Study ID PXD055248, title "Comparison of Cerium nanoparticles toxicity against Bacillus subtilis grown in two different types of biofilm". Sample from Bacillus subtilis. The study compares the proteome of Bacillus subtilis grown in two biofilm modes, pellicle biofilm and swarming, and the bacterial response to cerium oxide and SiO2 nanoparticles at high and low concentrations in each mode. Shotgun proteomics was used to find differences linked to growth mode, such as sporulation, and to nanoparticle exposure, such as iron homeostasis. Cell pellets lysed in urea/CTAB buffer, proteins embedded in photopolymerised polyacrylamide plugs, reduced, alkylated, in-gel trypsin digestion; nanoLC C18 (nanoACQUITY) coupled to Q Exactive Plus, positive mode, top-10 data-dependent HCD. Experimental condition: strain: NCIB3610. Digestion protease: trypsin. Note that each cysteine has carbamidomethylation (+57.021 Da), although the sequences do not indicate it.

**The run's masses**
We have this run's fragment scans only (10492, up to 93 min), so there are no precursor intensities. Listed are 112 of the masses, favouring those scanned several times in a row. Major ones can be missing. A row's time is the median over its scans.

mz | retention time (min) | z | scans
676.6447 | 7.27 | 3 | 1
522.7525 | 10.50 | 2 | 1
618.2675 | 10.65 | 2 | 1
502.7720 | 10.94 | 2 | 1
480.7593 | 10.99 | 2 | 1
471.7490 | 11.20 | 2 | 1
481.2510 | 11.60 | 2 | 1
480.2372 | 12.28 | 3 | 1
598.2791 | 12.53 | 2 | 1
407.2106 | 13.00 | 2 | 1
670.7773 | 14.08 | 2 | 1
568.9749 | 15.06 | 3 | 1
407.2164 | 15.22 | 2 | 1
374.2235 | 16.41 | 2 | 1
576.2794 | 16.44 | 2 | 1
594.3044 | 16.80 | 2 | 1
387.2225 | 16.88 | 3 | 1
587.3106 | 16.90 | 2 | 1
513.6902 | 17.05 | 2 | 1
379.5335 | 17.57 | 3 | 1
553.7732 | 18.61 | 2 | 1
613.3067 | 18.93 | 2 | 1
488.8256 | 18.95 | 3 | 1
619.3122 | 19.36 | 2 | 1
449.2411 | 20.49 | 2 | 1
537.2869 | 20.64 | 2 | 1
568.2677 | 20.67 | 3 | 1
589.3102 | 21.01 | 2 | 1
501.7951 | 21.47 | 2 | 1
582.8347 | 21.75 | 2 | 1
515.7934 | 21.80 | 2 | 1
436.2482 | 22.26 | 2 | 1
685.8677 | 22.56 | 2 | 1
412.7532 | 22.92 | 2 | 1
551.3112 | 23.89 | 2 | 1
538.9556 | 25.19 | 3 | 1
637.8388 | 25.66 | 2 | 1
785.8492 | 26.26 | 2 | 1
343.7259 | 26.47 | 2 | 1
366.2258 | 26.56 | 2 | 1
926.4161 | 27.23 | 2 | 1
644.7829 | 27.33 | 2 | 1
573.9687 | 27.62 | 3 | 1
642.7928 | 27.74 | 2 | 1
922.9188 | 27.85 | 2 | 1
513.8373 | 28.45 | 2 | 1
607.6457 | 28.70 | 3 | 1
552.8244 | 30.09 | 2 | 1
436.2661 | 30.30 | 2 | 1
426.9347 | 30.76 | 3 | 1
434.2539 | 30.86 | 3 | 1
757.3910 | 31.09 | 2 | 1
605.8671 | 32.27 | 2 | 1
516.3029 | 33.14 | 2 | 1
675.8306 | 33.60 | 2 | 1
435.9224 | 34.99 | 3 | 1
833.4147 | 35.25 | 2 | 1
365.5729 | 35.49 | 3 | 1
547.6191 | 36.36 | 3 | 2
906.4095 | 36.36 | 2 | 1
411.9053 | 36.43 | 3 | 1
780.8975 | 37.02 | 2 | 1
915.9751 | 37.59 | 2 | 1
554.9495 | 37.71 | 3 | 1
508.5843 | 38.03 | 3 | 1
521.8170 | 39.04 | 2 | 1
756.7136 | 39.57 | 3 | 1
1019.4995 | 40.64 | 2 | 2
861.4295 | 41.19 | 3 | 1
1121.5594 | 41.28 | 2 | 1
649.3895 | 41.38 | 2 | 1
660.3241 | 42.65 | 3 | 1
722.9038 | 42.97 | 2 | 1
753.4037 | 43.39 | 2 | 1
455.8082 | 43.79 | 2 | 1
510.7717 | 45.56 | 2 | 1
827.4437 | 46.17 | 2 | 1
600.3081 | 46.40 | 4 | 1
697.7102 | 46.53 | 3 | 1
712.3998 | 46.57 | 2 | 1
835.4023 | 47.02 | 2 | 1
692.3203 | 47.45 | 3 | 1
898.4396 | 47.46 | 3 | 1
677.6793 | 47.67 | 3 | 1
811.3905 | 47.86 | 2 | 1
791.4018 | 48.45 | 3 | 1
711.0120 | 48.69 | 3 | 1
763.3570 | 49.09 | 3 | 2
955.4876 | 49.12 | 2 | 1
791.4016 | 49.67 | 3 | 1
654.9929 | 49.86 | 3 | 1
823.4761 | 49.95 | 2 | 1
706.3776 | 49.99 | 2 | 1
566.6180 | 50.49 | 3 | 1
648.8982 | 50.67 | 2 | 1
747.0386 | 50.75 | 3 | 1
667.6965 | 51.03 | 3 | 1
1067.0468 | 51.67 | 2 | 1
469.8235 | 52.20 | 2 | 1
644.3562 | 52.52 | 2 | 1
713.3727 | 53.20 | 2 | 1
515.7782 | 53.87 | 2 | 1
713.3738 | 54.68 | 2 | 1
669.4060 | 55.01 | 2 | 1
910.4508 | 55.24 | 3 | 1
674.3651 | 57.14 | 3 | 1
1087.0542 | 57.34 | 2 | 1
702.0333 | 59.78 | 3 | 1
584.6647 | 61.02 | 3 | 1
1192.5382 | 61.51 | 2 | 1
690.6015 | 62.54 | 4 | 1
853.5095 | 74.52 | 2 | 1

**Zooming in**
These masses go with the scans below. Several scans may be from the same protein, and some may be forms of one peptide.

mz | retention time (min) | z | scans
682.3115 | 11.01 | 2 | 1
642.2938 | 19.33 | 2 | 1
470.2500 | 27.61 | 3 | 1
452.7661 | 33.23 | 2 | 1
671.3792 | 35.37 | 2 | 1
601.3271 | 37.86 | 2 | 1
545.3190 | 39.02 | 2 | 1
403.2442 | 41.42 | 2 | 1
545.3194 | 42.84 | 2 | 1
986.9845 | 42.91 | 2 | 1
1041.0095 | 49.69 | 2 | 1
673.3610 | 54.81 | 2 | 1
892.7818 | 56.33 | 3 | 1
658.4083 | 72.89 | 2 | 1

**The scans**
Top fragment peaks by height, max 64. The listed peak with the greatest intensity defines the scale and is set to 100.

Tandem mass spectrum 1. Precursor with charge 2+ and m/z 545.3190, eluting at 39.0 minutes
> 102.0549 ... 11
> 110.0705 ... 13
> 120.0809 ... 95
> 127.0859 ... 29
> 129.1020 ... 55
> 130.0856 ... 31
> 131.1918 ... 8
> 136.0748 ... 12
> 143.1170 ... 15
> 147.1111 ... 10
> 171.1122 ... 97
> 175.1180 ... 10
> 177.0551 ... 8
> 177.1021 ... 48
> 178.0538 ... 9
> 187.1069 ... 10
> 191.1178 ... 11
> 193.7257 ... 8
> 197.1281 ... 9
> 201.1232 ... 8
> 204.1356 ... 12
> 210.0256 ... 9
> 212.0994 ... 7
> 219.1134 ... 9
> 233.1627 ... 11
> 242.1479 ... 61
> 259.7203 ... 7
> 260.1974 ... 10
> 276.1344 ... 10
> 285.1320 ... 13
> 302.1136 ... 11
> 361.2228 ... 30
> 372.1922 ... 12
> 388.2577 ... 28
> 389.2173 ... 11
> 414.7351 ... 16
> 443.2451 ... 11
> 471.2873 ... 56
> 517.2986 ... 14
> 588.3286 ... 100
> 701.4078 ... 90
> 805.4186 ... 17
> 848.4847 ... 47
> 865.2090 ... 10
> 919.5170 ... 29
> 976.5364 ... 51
Assigned peaks: y1 147.1111 | y2 260.1974 | y4 388.2577 | y5 517.2986 | y6 588.3286 | y7 701.4078 | y8 848.4847 | y9 919.5170 | y10 976.5364 | b2 171.1122 | b3 242.1479 | b4 389.2173 | y1-H2O 129.1020 | y1-NH3 130.0856 | a2 143.1170 | a4 361.2228 | int. AF-CO 191.1178 | int. AF 219.1134 | int. GAF 276.1344 | Imm-E 102.0549 | Imm-F 120.0809
What it could be:
  LGAFIAEGALK (0.99)
From: UDP-N-acetylmuramoyl-tripeptide--D-alanyl-D-alanine ligase (murF, P96613)

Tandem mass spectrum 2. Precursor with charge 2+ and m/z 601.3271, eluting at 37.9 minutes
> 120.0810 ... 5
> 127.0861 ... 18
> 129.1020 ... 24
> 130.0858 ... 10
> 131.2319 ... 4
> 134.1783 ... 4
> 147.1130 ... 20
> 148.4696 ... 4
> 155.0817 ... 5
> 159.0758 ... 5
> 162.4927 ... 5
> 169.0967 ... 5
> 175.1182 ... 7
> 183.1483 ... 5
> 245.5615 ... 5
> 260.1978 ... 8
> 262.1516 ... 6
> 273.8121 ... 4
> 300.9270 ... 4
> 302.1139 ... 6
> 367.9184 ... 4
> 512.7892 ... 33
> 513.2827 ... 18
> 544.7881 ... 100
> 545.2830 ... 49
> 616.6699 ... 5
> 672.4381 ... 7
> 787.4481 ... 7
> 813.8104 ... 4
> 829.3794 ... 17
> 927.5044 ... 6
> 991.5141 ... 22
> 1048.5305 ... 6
Assigned peaks: y1 147.1130 | y2 260.1978 | y6 672.4381 | y9 991.5141 | y10^2+ 544.7881 | b8 829.3794 | y1-H2O 129.1020 | y1-NH3 130.0858 | y10-CH4SO^2+ 512.7892 | a2 183.1483 | int. PG-CO 127.0861 | int. PG 155.0817
What it could be:
  IPGM(ox)DGIEILK (0.95)
From: Sporulation initiation phosphotransferase F (spo0F, P06628)

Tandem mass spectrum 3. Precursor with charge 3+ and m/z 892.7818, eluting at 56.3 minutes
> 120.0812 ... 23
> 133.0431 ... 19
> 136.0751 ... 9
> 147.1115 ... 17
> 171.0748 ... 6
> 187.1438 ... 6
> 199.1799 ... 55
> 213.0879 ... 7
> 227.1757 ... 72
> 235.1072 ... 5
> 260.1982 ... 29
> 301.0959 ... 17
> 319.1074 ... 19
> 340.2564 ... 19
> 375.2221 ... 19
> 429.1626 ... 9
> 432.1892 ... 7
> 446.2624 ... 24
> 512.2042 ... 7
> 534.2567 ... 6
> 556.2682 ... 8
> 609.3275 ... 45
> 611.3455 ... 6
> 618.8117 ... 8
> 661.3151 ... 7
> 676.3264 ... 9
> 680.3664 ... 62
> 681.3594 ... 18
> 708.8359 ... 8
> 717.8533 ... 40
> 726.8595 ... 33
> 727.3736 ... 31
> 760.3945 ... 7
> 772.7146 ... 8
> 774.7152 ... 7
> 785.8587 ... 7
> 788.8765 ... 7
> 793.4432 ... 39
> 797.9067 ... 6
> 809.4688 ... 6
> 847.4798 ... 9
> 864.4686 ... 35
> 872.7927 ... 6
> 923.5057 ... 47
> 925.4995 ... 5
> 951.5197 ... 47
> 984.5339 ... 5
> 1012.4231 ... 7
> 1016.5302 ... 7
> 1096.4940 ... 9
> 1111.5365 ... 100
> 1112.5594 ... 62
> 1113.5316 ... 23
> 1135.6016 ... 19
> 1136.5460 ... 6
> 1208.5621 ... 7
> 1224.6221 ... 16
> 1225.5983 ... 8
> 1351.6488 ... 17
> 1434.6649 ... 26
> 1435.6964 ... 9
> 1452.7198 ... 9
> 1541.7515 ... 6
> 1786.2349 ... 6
Assigned peaks: y1 147.1115 | y2 260.1982 | y3 375.2221 | y4 446.2624 | y5 609.3275 | y6 680.3664 | y7 793.4432 | y8 864.4686 | y9 951.5197 | y10 1111.5365 | y10^2+ 556.2682 | y11 1224.6221 | y14 1541.7515 | y22^2+ 1225.5983 | b2 227.1757 | b3 340.2564 | b7 809.4688 | b8 923.5057 | b10 1135.6016 | b11^2+ 618.8117 | b12 1351.6488 | b12^2+ 676.3264 | b13 1452.7198 | b13^2+ 726.8595 | b13-NH3 1435.6964 | b13-H2O^2+ 717.8533 | a2 199.1799 | int. PD 213.0879 | int. AY 235.1072 | int. CSA-H2O 301.0959 | int. CSA 319.1074 | int. PDTD 429.1626 | int. ICSA 432.1892 | Imm-F 120.0812 | Imm-C(cam) 133.0431 | Imm-Y 136.0751
What it could be:
  ILIFGHQNPDTDTICSAIAYADLK (0.99)
From: Manganese-dependent inorganic pyrophosphatase (ppaC, P37487)

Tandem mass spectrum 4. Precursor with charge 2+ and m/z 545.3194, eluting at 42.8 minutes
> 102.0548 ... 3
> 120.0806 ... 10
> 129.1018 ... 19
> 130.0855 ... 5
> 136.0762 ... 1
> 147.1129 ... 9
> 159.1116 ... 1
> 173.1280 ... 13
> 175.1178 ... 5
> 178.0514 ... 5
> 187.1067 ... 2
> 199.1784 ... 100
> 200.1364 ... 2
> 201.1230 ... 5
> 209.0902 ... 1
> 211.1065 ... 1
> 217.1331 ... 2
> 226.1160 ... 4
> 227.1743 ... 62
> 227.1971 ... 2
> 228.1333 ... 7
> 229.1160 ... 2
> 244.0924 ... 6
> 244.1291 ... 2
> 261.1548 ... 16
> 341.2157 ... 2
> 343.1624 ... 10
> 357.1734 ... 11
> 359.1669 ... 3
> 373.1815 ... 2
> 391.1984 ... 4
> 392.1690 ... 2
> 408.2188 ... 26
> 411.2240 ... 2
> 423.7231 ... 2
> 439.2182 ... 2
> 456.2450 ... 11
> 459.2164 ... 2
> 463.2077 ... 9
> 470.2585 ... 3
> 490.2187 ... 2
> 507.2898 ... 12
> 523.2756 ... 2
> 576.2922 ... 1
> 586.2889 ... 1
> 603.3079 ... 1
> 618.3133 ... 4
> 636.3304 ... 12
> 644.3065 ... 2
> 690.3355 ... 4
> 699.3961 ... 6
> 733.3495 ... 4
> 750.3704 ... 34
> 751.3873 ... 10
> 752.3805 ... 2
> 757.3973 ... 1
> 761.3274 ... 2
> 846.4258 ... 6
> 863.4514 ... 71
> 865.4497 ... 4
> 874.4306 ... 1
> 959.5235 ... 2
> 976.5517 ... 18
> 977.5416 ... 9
Assigned peaks: y1 147.1129 | y2 261.1548 | y3 408.2188 | y4 507.2898 | y5 636.3304 | y6 750.3704 | y7 863.4514 | y8 976.5517 | b2 227.1743 | y1-H2O 129.1018 | y1-NH3 130.0855 | y2-NH3 244.1291 | y3-NH3 391.1984 | y5-H2O 618.3133 | y6-NH3 733.3495 | y7-NH3 846.4258 | y7-NH3^2+ 423.7231 | y8-NH3 959.5235 | a2 199.1784 | int. LN-CO 200.1364 | int. EV-CO 201.1230 | int. EV-H2O 211.1065 | int. LN 228.1333 | int. EV 229.1160 | int. NE 244.0924 | int. LLN 341.2157 | int. NEV 343.1624 | int. LNE 357.1734 | int. LNEV 456.2450 | int. LLNE 470.2585 | Imm-E 102.0548 | Imm-F 120.0806
What it could be:
  ILLNEVFNK (0.99)
From: Sporulation initiation phosphotransferase F (spo0F, P06628)
Probable second peptide in the scan: KGDIVSVPFNIACGR, 3+, precursor 544.96. Ions: y1 175.1178 | y3 392.1690 | y4 463.2077 | y5 576.2922 | y6 690.3355 | b7 699.3961

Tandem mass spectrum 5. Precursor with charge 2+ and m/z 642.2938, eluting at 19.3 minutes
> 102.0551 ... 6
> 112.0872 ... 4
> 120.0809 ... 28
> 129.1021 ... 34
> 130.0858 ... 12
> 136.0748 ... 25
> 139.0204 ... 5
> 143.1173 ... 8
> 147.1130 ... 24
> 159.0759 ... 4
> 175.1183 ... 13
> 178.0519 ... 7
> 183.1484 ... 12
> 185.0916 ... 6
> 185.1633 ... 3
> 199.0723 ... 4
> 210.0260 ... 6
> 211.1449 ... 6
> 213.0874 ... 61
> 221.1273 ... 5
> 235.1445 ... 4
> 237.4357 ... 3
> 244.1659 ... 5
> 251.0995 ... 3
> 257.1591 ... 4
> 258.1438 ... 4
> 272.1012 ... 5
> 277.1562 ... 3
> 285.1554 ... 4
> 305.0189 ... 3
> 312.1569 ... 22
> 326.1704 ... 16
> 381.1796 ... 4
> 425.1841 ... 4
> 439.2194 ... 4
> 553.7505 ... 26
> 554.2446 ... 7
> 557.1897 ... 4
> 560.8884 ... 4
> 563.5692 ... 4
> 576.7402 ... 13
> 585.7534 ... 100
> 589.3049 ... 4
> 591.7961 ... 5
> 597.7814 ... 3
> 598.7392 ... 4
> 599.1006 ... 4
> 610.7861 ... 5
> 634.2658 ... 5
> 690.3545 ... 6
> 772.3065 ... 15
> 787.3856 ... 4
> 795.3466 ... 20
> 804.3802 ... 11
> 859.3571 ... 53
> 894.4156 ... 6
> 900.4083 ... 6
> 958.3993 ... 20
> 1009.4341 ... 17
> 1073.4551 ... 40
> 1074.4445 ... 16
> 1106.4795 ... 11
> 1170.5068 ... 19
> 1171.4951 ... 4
Assigned peaks: y1 147.1130 | y3 439.2194 | y6 772.3065 | y7 859.3571 | y9 1073.4551 | y10 1170.5068 | y10^2+ 585.7534 | b2 211.1449 | b3 326.1704 | y1-H2O 129.1021 | y1-NH3 130.0858 | y2-H2O 258.1438 | y8-CH4SO 894.4156 | y10-CH4SO^2+ 553.7505 | y10-H2O^2+ 576.7402 | a2 183.1484 | int. PD-CO 185.0916 | int. PD 213.0874 | int. PDV 312.1569 | Imm-E 102.0551 | Imm-Y 136.0748
What it could be:
  IPDVSGM(ox)EYEK (0.99)
From: Serine/threonine-protein kinase PrkC (prkC, O34507)

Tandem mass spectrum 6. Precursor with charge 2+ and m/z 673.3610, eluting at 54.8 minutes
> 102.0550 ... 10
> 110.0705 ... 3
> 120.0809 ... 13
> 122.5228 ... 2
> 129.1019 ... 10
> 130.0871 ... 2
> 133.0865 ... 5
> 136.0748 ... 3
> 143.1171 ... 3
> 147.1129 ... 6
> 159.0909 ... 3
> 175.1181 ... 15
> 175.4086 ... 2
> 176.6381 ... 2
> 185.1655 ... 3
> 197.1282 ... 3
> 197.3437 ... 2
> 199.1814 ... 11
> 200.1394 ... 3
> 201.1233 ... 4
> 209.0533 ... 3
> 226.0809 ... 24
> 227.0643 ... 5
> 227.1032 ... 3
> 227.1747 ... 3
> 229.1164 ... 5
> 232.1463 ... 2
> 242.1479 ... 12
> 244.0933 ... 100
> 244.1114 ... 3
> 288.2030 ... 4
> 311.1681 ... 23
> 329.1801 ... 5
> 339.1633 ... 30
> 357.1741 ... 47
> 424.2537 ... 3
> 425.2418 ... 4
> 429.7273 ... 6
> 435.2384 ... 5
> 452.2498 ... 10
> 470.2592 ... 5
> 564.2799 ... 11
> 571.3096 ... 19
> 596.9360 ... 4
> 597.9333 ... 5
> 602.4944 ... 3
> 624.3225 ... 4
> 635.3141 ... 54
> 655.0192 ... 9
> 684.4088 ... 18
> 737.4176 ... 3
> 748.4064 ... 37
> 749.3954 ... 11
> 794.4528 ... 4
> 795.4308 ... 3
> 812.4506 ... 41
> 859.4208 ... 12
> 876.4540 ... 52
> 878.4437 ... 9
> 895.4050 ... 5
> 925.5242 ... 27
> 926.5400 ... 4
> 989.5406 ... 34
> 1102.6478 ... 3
Assigned peaks: y1 175.1181 | y2 288.2030 | y3 435.2384 | y4 564.2799 | y5 635.3141 | y6 748.4064 | y7 876.4540 | y8 989.5406 | y9 1102.6478 | b2 244.0933 | b3 357.1741 | b4 470.2592 | y7-NH3 859.4208 | y7-H2O^2+ 429.7273 | b2-H2O 226.0809 | b2-NH3 227.0643 | b3-H2O 339.1633 | b4-H2O 452.2498 | a1 102.0550 | a3 329.1801 | int. II-CO 199.1814 | int. II 227.1747 | int. IQ 242.1479
What it could be:
  ENIIQIAEM(ox)IR (0.99)
From: Putative formate dehydrogenase YrhE (yrhE, Q795Y4)

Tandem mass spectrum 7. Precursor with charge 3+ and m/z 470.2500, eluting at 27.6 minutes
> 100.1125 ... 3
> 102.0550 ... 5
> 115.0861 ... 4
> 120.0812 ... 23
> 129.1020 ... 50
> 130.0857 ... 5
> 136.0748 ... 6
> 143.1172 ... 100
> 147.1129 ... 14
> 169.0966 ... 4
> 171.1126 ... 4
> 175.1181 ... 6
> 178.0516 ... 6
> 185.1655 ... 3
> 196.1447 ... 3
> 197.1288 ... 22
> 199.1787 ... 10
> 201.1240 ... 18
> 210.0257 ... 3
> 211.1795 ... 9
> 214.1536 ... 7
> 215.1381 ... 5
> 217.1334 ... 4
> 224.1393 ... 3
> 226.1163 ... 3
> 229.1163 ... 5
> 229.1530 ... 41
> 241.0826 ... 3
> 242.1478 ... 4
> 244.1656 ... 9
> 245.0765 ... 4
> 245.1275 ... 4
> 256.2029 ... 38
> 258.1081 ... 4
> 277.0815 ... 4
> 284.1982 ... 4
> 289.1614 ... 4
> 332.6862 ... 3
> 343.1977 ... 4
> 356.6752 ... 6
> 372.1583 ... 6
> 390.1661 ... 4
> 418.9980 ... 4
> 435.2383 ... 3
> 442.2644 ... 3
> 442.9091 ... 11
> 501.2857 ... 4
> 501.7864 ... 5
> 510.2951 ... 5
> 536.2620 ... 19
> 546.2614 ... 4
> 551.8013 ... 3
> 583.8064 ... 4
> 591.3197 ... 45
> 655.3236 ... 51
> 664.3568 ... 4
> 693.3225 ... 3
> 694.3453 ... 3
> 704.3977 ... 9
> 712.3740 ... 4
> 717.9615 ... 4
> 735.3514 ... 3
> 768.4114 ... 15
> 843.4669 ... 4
Assigned peaks: y1 147.1129 | y4 536.2620 | y5 664.3568 | y5^2+ 332.6862 | y8^2+ 510.2951 | y9^2+ 583.8064 | b3 390.1661 | y1-H2O 129.1020 | y1-NH3 130.0857 | y8-H2O^2+ 501.2857 | y8-NH3^2+ 501.7864 | b3-H2O 372.1583 | a1 102.0550 | a2 215.1381 | Imm-Y 136.0748
What it could be:
  ELM(ox)EIIKPYEK (0.45)
  something else (0.55)
From: Putative peptide biosynthesis protein YydG (yydG, Q45595), if the peptide is right

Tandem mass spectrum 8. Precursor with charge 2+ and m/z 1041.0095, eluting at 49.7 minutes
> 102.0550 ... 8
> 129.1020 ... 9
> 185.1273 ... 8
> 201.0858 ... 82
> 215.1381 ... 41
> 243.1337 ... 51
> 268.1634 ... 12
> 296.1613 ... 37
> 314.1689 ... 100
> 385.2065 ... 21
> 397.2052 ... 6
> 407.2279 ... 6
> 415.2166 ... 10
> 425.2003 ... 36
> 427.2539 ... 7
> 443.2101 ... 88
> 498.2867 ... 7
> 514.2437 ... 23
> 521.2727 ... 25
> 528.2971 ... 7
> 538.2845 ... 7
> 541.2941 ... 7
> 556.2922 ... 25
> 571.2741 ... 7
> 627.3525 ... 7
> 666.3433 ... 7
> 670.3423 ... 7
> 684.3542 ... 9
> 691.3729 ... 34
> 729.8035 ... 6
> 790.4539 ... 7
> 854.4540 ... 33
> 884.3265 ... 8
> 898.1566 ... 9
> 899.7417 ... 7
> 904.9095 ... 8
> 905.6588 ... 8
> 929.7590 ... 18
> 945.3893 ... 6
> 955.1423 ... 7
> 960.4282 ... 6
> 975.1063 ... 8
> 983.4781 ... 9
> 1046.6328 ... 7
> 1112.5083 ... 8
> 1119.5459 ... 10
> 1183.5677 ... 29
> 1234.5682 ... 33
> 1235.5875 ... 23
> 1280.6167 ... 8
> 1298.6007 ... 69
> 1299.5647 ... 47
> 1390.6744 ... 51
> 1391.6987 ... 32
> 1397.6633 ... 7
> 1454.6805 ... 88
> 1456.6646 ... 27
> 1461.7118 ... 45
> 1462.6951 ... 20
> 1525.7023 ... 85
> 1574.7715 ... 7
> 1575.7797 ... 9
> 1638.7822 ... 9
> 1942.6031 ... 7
Assigned peaks: y3 407.2279 | y4 521.2727 | y6 691.3729 | y7 854.4540 | y8 983.4781 | y9 1112.5083 | y10 1183.5677 | y11 1298.6007 | y12 1397.6633 | y13 1454.6805 | y14 1525.7023 | y15 1638.7822 | b2 243.1337 | b3 314.1689 | b4 443.2101 | b5 556.2922 | b7 684.3542 | y1-H2O 129.1020 | y13-CH4SO 1390.6744 | y14-CH4SO 1461.7118 | b3-H2O 296.1613 | b4-H2O 425.2003 | b5-H2O 538.2845 | b7-H2O 666.3433 | a1 102.0550 | a2 215.1381 | a4 415.2166 | a5 528.2971 | int. LA 185.1273 | int. AE 201.0858 | int. AEIA 385.2065 | int. LAEI 427.2539
What it could be:
  ELAEIAGVDAEEYGLNM(ox)LK (0.99)
From: Manganese-dependent inorganic pyrophosphatase (ppaC, P37487)

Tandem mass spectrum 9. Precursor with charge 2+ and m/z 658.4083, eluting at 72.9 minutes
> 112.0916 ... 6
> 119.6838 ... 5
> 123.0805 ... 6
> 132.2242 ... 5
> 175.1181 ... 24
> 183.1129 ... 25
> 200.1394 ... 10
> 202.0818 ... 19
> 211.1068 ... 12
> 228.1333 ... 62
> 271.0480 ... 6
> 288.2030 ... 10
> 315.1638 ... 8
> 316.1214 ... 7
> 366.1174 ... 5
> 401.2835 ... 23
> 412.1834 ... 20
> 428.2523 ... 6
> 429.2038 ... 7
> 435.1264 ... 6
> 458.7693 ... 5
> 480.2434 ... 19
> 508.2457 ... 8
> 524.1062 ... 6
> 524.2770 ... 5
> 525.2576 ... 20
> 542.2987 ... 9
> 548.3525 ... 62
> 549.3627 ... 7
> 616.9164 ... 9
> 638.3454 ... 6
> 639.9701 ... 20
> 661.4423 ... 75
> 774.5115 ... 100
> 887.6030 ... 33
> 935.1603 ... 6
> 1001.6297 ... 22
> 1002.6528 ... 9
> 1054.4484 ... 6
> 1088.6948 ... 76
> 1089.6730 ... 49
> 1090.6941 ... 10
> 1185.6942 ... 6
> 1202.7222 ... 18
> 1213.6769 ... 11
Assigned peaks: y1 175.1181 | y2 288.2030 | y3 401.2835 | y4 548.3525 | y5 661.4423 | y6 774.5115 | y7 887.6030 | y9 1088.6948 | y10 1202.7222 | b2 228.1333 | b3 315.1638 | b4 429.2038 | b5 542.2987 | y10-NH3 1185.6942 | b2-NH3 211.1068 | b4-NH3 412.1834 | b5-H2O 524.2770 | b5-NH3 525.2576 | b6-NH3 638.3454 | a2 200.1394 | int. NS 202.0818 | int. NSN 316.1214
What it could be:
  LNSNLLLFILR (0.99)
From: Putative peptide biosynthesis protein YydG (yydG, Q45595)

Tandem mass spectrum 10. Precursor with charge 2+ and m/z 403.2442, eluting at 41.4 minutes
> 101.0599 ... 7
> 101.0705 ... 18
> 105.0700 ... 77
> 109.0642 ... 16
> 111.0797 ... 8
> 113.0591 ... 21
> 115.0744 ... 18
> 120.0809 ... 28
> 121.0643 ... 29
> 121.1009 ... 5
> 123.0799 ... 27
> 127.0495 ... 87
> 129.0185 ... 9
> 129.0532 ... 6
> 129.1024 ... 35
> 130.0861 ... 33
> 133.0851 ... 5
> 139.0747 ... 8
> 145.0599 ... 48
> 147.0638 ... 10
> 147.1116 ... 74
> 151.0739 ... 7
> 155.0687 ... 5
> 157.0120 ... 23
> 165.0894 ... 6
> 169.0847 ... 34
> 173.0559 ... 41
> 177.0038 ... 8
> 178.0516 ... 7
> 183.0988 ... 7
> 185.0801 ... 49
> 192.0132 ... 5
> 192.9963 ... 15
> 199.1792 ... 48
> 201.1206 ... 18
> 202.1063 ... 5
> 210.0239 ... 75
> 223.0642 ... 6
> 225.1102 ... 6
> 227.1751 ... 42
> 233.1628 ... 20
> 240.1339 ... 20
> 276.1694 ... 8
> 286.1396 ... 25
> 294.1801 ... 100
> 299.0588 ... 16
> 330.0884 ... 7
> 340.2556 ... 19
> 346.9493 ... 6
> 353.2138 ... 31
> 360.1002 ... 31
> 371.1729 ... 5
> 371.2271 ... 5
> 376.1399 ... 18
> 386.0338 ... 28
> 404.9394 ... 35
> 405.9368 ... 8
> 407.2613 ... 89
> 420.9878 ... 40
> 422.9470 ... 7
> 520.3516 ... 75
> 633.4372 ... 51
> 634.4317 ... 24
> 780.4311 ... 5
Assigned peaks: y1 147.1116 | y2 294.1801 | y3 407.2613 | y4 520.3516 | y5 633.4372 | b2 173.0559 | b3 286.1396 | y1-H2O 129.1024 | y1-NH3 130.0861 | y2-H2O 276.1694 | a2 145.0599 | Imm-F 120.0809
What it could be:
  GDLILFK (0.98)
From: UDP-N-acetylmuramoyl-tripeptide--D-alanyl-D-alanine ligase (murF, P96613)

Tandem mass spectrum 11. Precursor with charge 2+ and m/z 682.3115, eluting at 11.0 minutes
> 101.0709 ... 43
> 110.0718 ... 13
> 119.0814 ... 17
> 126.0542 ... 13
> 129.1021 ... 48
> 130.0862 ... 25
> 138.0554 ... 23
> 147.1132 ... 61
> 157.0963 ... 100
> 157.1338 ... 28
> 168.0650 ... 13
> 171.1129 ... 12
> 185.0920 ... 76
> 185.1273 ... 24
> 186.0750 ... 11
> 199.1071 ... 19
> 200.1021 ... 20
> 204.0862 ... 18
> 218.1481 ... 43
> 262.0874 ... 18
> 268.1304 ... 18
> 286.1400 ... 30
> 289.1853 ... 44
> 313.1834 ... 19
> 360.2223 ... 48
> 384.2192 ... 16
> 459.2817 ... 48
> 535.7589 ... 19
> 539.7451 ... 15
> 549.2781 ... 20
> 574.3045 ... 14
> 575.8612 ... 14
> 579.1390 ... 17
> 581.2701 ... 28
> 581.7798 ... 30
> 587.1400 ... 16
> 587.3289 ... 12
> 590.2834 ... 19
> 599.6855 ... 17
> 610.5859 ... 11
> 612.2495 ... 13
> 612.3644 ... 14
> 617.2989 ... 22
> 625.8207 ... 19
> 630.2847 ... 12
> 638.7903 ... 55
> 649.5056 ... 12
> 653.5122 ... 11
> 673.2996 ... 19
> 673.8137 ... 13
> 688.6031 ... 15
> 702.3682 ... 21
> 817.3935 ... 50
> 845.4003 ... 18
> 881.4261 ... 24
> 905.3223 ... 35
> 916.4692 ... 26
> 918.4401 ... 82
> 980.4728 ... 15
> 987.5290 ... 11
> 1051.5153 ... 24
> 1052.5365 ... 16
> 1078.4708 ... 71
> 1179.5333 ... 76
Assigned peaks: y1 147.1132 | y2 218.1481 | y3 289.1853 | y4 360.2223 | y5 459.2817 | y6 574.3045 | y7 702.3682 | y8 817.3935 | y9 918.4401 | y10 1078.4708 | y10^2+ 539.7451 | y11 1179.5333 | y12^2+ 638.7903 | b2 185.0920 | b3 286.1400 | b8 905.3223 | y1-H2O 129.1021 | y1-NH3 130.0862 | y11-H2O^2+ 581.2701 | y12-NH3^2+ 630.2847 | b3-H2O 268.1304 | a2 157.0963 | parent-H2O^2+ 673.2996 | int. VA 171.1129 | int. PT 199.1071 | int. VAAA 313.1834 | Imm-Q 101.0709
What it could be:
  SPTCTDQDVAAAK (0.99)
From: Manganese-dependent inorganic pyrophosphatase (ppaC, P37487)

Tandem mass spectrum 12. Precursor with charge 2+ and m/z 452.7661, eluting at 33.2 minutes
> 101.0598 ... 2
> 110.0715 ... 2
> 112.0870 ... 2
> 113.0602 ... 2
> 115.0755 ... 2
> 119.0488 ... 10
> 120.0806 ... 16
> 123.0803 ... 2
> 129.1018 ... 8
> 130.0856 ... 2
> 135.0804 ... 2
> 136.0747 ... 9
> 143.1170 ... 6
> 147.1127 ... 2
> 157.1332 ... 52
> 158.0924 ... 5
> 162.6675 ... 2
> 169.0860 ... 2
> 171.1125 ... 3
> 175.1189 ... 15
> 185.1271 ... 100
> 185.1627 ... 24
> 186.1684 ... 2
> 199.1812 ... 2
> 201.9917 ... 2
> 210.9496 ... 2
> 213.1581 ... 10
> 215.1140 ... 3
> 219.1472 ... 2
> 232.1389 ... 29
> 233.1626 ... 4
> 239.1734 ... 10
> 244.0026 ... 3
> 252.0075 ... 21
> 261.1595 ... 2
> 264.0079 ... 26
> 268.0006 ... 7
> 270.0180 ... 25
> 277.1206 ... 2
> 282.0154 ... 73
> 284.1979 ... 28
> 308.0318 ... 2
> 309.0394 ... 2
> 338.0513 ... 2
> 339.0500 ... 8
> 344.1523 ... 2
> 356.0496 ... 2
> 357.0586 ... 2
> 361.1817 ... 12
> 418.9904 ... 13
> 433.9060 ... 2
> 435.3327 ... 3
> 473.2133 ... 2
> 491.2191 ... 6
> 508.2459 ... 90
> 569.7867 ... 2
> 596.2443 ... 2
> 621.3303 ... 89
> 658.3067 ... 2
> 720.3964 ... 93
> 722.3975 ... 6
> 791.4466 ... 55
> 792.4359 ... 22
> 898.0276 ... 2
Assigned peaks: y1 175.1189 | y2 232.1389 | y3 361.1817 | y4 508.2459 | y5 621.3303 | y6 720.3964 | y7 791.4466 | b2 185.1271 | b3 284.1979 | y1-NH3 158.0924 | y2-NH3 215.1140 | y3-NH3 344.1523 | y4-NH3 491.2191 | a2 157.1332 | int. AV-CO 143.1170 | int. AV 171.1125 | int. VI-CO 185.1627 | int. VI 213.1581 | int. IF-CO 233.1626 | int. IF 261.1595 | Imm-R-NH3 112.0870 | Imm-F 120.0806 | int. VI-CO isotope 186.1684
What it could be:
  IAVIFEGR (0.99)
From: Guanosine import ATP-binding protein NupO (nupO, O05253)

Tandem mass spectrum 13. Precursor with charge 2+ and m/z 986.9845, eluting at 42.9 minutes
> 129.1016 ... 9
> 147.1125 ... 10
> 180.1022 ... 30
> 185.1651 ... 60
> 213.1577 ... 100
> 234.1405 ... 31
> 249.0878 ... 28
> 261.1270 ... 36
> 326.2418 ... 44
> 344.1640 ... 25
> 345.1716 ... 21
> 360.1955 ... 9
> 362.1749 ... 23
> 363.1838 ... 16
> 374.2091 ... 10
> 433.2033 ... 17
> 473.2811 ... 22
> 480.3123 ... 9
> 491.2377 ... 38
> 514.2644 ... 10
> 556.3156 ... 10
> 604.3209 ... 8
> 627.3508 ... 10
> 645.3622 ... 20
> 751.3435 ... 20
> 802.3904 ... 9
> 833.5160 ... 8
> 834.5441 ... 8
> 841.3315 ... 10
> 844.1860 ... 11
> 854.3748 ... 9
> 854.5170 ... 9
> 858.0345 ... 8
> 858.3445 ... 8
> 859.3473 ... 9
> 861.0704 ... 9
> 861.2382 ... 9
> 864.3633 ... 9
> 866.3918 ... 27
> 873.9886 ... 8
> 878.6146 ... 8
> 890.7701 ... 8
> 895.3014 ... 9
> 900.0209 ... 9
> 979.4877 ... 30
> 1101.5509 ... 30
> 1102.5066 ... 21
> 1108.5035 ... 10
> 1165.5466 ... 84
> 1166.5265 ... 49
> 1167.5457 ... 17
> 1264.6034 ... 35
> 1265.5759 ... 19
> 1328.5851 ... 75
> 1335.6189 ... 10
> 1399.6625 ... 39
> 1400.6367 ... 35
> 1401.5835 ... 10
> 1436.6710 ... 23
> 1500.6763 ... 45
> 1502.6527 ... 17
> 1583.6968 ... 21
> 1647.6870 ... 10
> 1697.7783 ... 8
Assigned peaks: y1 147.1125 | y2 234.1405 | y3 363.1838 | y4 491.2377 | y5 604.3209 | y7 866.3918 | y8 979.4877 | y9 1108.5035 | y10 1165.5466 | y11 1328.5851 | y12 1399.6625 | y13 1500.6763 | y14 1647.6870 | b2 213.1577 | b3 326.2418 | b4 473.2811 | b6 645.3622 | y1-H2O 129.1016 | y3-H2O 345.1716 | y7-CH4SO 802.3904 | y11-CH4SO 1264.6034 | y13-CH4SO 1436.6710 | b5-H2O 556.3156 | b6-H2O 627.3508 | a2 185.1651 | int. M(ox)T 249.0878 | int. IM(ox) 261.1270 | int. IM(ox)T-H2O 344.1640 | int. IM(ox)T 362.1749 | int. IIM(ox) 374.2091
What it could be:
  VIIM(ox)TAYGELDM(ox)IQESK (0.99)
From: Sporulation initiation phosphotransferase F (spo0F, P06628)

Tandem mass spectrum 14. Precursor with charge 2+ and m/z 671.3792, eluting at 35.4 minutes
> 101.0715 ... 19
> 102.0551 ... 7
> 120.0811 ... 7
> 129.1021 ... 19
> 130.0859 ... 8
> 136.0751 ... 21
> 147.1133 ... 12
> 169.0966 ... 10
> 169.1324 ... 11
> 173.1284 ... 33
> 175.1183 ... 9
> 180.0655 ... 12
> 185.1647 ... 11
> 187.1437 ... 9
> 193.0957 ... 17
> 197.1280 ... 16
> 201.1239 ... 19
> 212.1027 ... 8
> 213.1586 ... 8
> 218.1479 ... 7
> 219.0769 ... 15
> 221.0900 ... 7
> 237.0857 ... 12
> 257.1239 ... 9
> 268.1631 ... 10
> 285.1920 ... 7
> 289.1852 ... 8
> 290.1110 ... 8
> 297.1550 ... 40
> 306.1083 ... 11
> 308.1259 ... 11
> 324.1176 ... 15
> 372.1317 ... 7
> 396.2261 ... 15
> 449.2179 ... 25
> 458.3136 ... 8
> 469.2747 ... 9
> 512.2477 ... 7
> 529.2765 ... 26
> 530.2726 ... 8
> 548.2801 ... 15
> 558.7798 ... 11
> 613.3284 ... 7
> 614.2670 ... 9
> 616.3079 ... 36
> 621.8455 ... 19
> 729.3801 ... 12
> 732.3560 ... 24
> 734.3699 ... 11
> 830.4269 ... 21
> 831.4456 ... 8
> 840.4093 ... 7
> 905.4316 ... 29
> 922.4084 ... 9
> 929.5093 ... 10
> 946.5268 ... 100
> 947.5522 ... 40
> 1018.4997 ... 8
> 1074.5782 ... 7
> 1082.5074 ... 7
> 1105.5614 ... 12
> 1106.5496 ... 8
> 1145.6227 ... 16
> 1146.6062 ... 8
Assigned peaks: y1 175.1183 | y4 458.3136 | y8 946.5268 | y9 1074.5782 | y10 1145.6227 | y11^2+ 621.8455 | b2 197.1280 | b3 268.1631 | b4 396.2261 | y8-NH3 929.5093 | y11-NH3^2+ 613.3284 | a2 169.1324 | int. PAQ 297.1550 | Imm-Q 101.0715 | Imm-E 102.0551 | Imm-Y 136.0751
What it could be:
  VPAQPEYVGIIR (0.99)
From: Serine-protein kinase RsbW (rsbW, P17904)

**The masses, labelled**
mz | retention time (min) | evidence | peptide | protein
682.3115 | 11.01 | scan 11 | SPTCTDQDVAAAK | ppaC
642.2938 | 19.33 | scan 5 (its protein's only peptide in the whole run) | IPDVSGM(ox)EYEK | prkC (rests on one peptide)
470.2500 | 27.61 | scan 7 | ELM(ox)EIIKPYEK (only a guess) | yydG, if the peptide is right
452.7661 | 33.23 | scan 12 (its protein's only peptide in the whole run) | IAVIFEGR | nupO (rests on one peptide)
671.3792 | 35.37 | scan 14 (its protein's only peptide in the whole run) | VPAQPEYVGIIR | rsbW (rests on one peptide)
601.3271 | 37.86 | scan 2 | IPGM(ox)DGIEILK | spo0F
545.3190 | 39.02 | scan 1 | LGAFIAEGALK | murF
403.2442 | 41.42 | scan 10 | GDLILFK | murF
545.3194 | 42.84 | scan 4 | ILLNEVFNK | spo0F
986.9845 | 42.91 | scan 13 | VIIM(ox)TAYGELDM(ox)IQESK | spo0F
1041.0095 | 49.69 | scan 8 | ELAEIAGVDAEEYGLNM(ox)LK | ppaC
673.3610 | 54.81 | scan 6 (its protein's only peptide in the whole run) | ENIIQIAEM(ox)IR | yrhE (rests on one peptide)
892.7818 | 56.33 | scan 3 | ILIFGHQNPDTDTICSAIAYADLK | ppaC
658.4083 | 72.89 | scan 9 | LNSNLLLFILR | yydG

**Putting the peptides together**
- Scans 1 and 10: 2 peptides of UDP-N-acetylmuramoyl-tripeptide--D-alanyl-D-alanine ligase (murF, P96613). These scans cover residues 394-404 and 431-437 of its 457 residues.
- Scans 2, 4 and 13: 3 peptides of Sporulation initiation phosphotransferase F (spo0F, P06628). These scans cover residues 17-25, 57-67 and 78-94 of its 124 residues.
- Scans 3, 8 and 11: 3 peptides of Manganese-dependent inorganic pyrophosphatase (ppaC, P37487). These scans cover residues 4-27 and 155-186 of its 309 residues.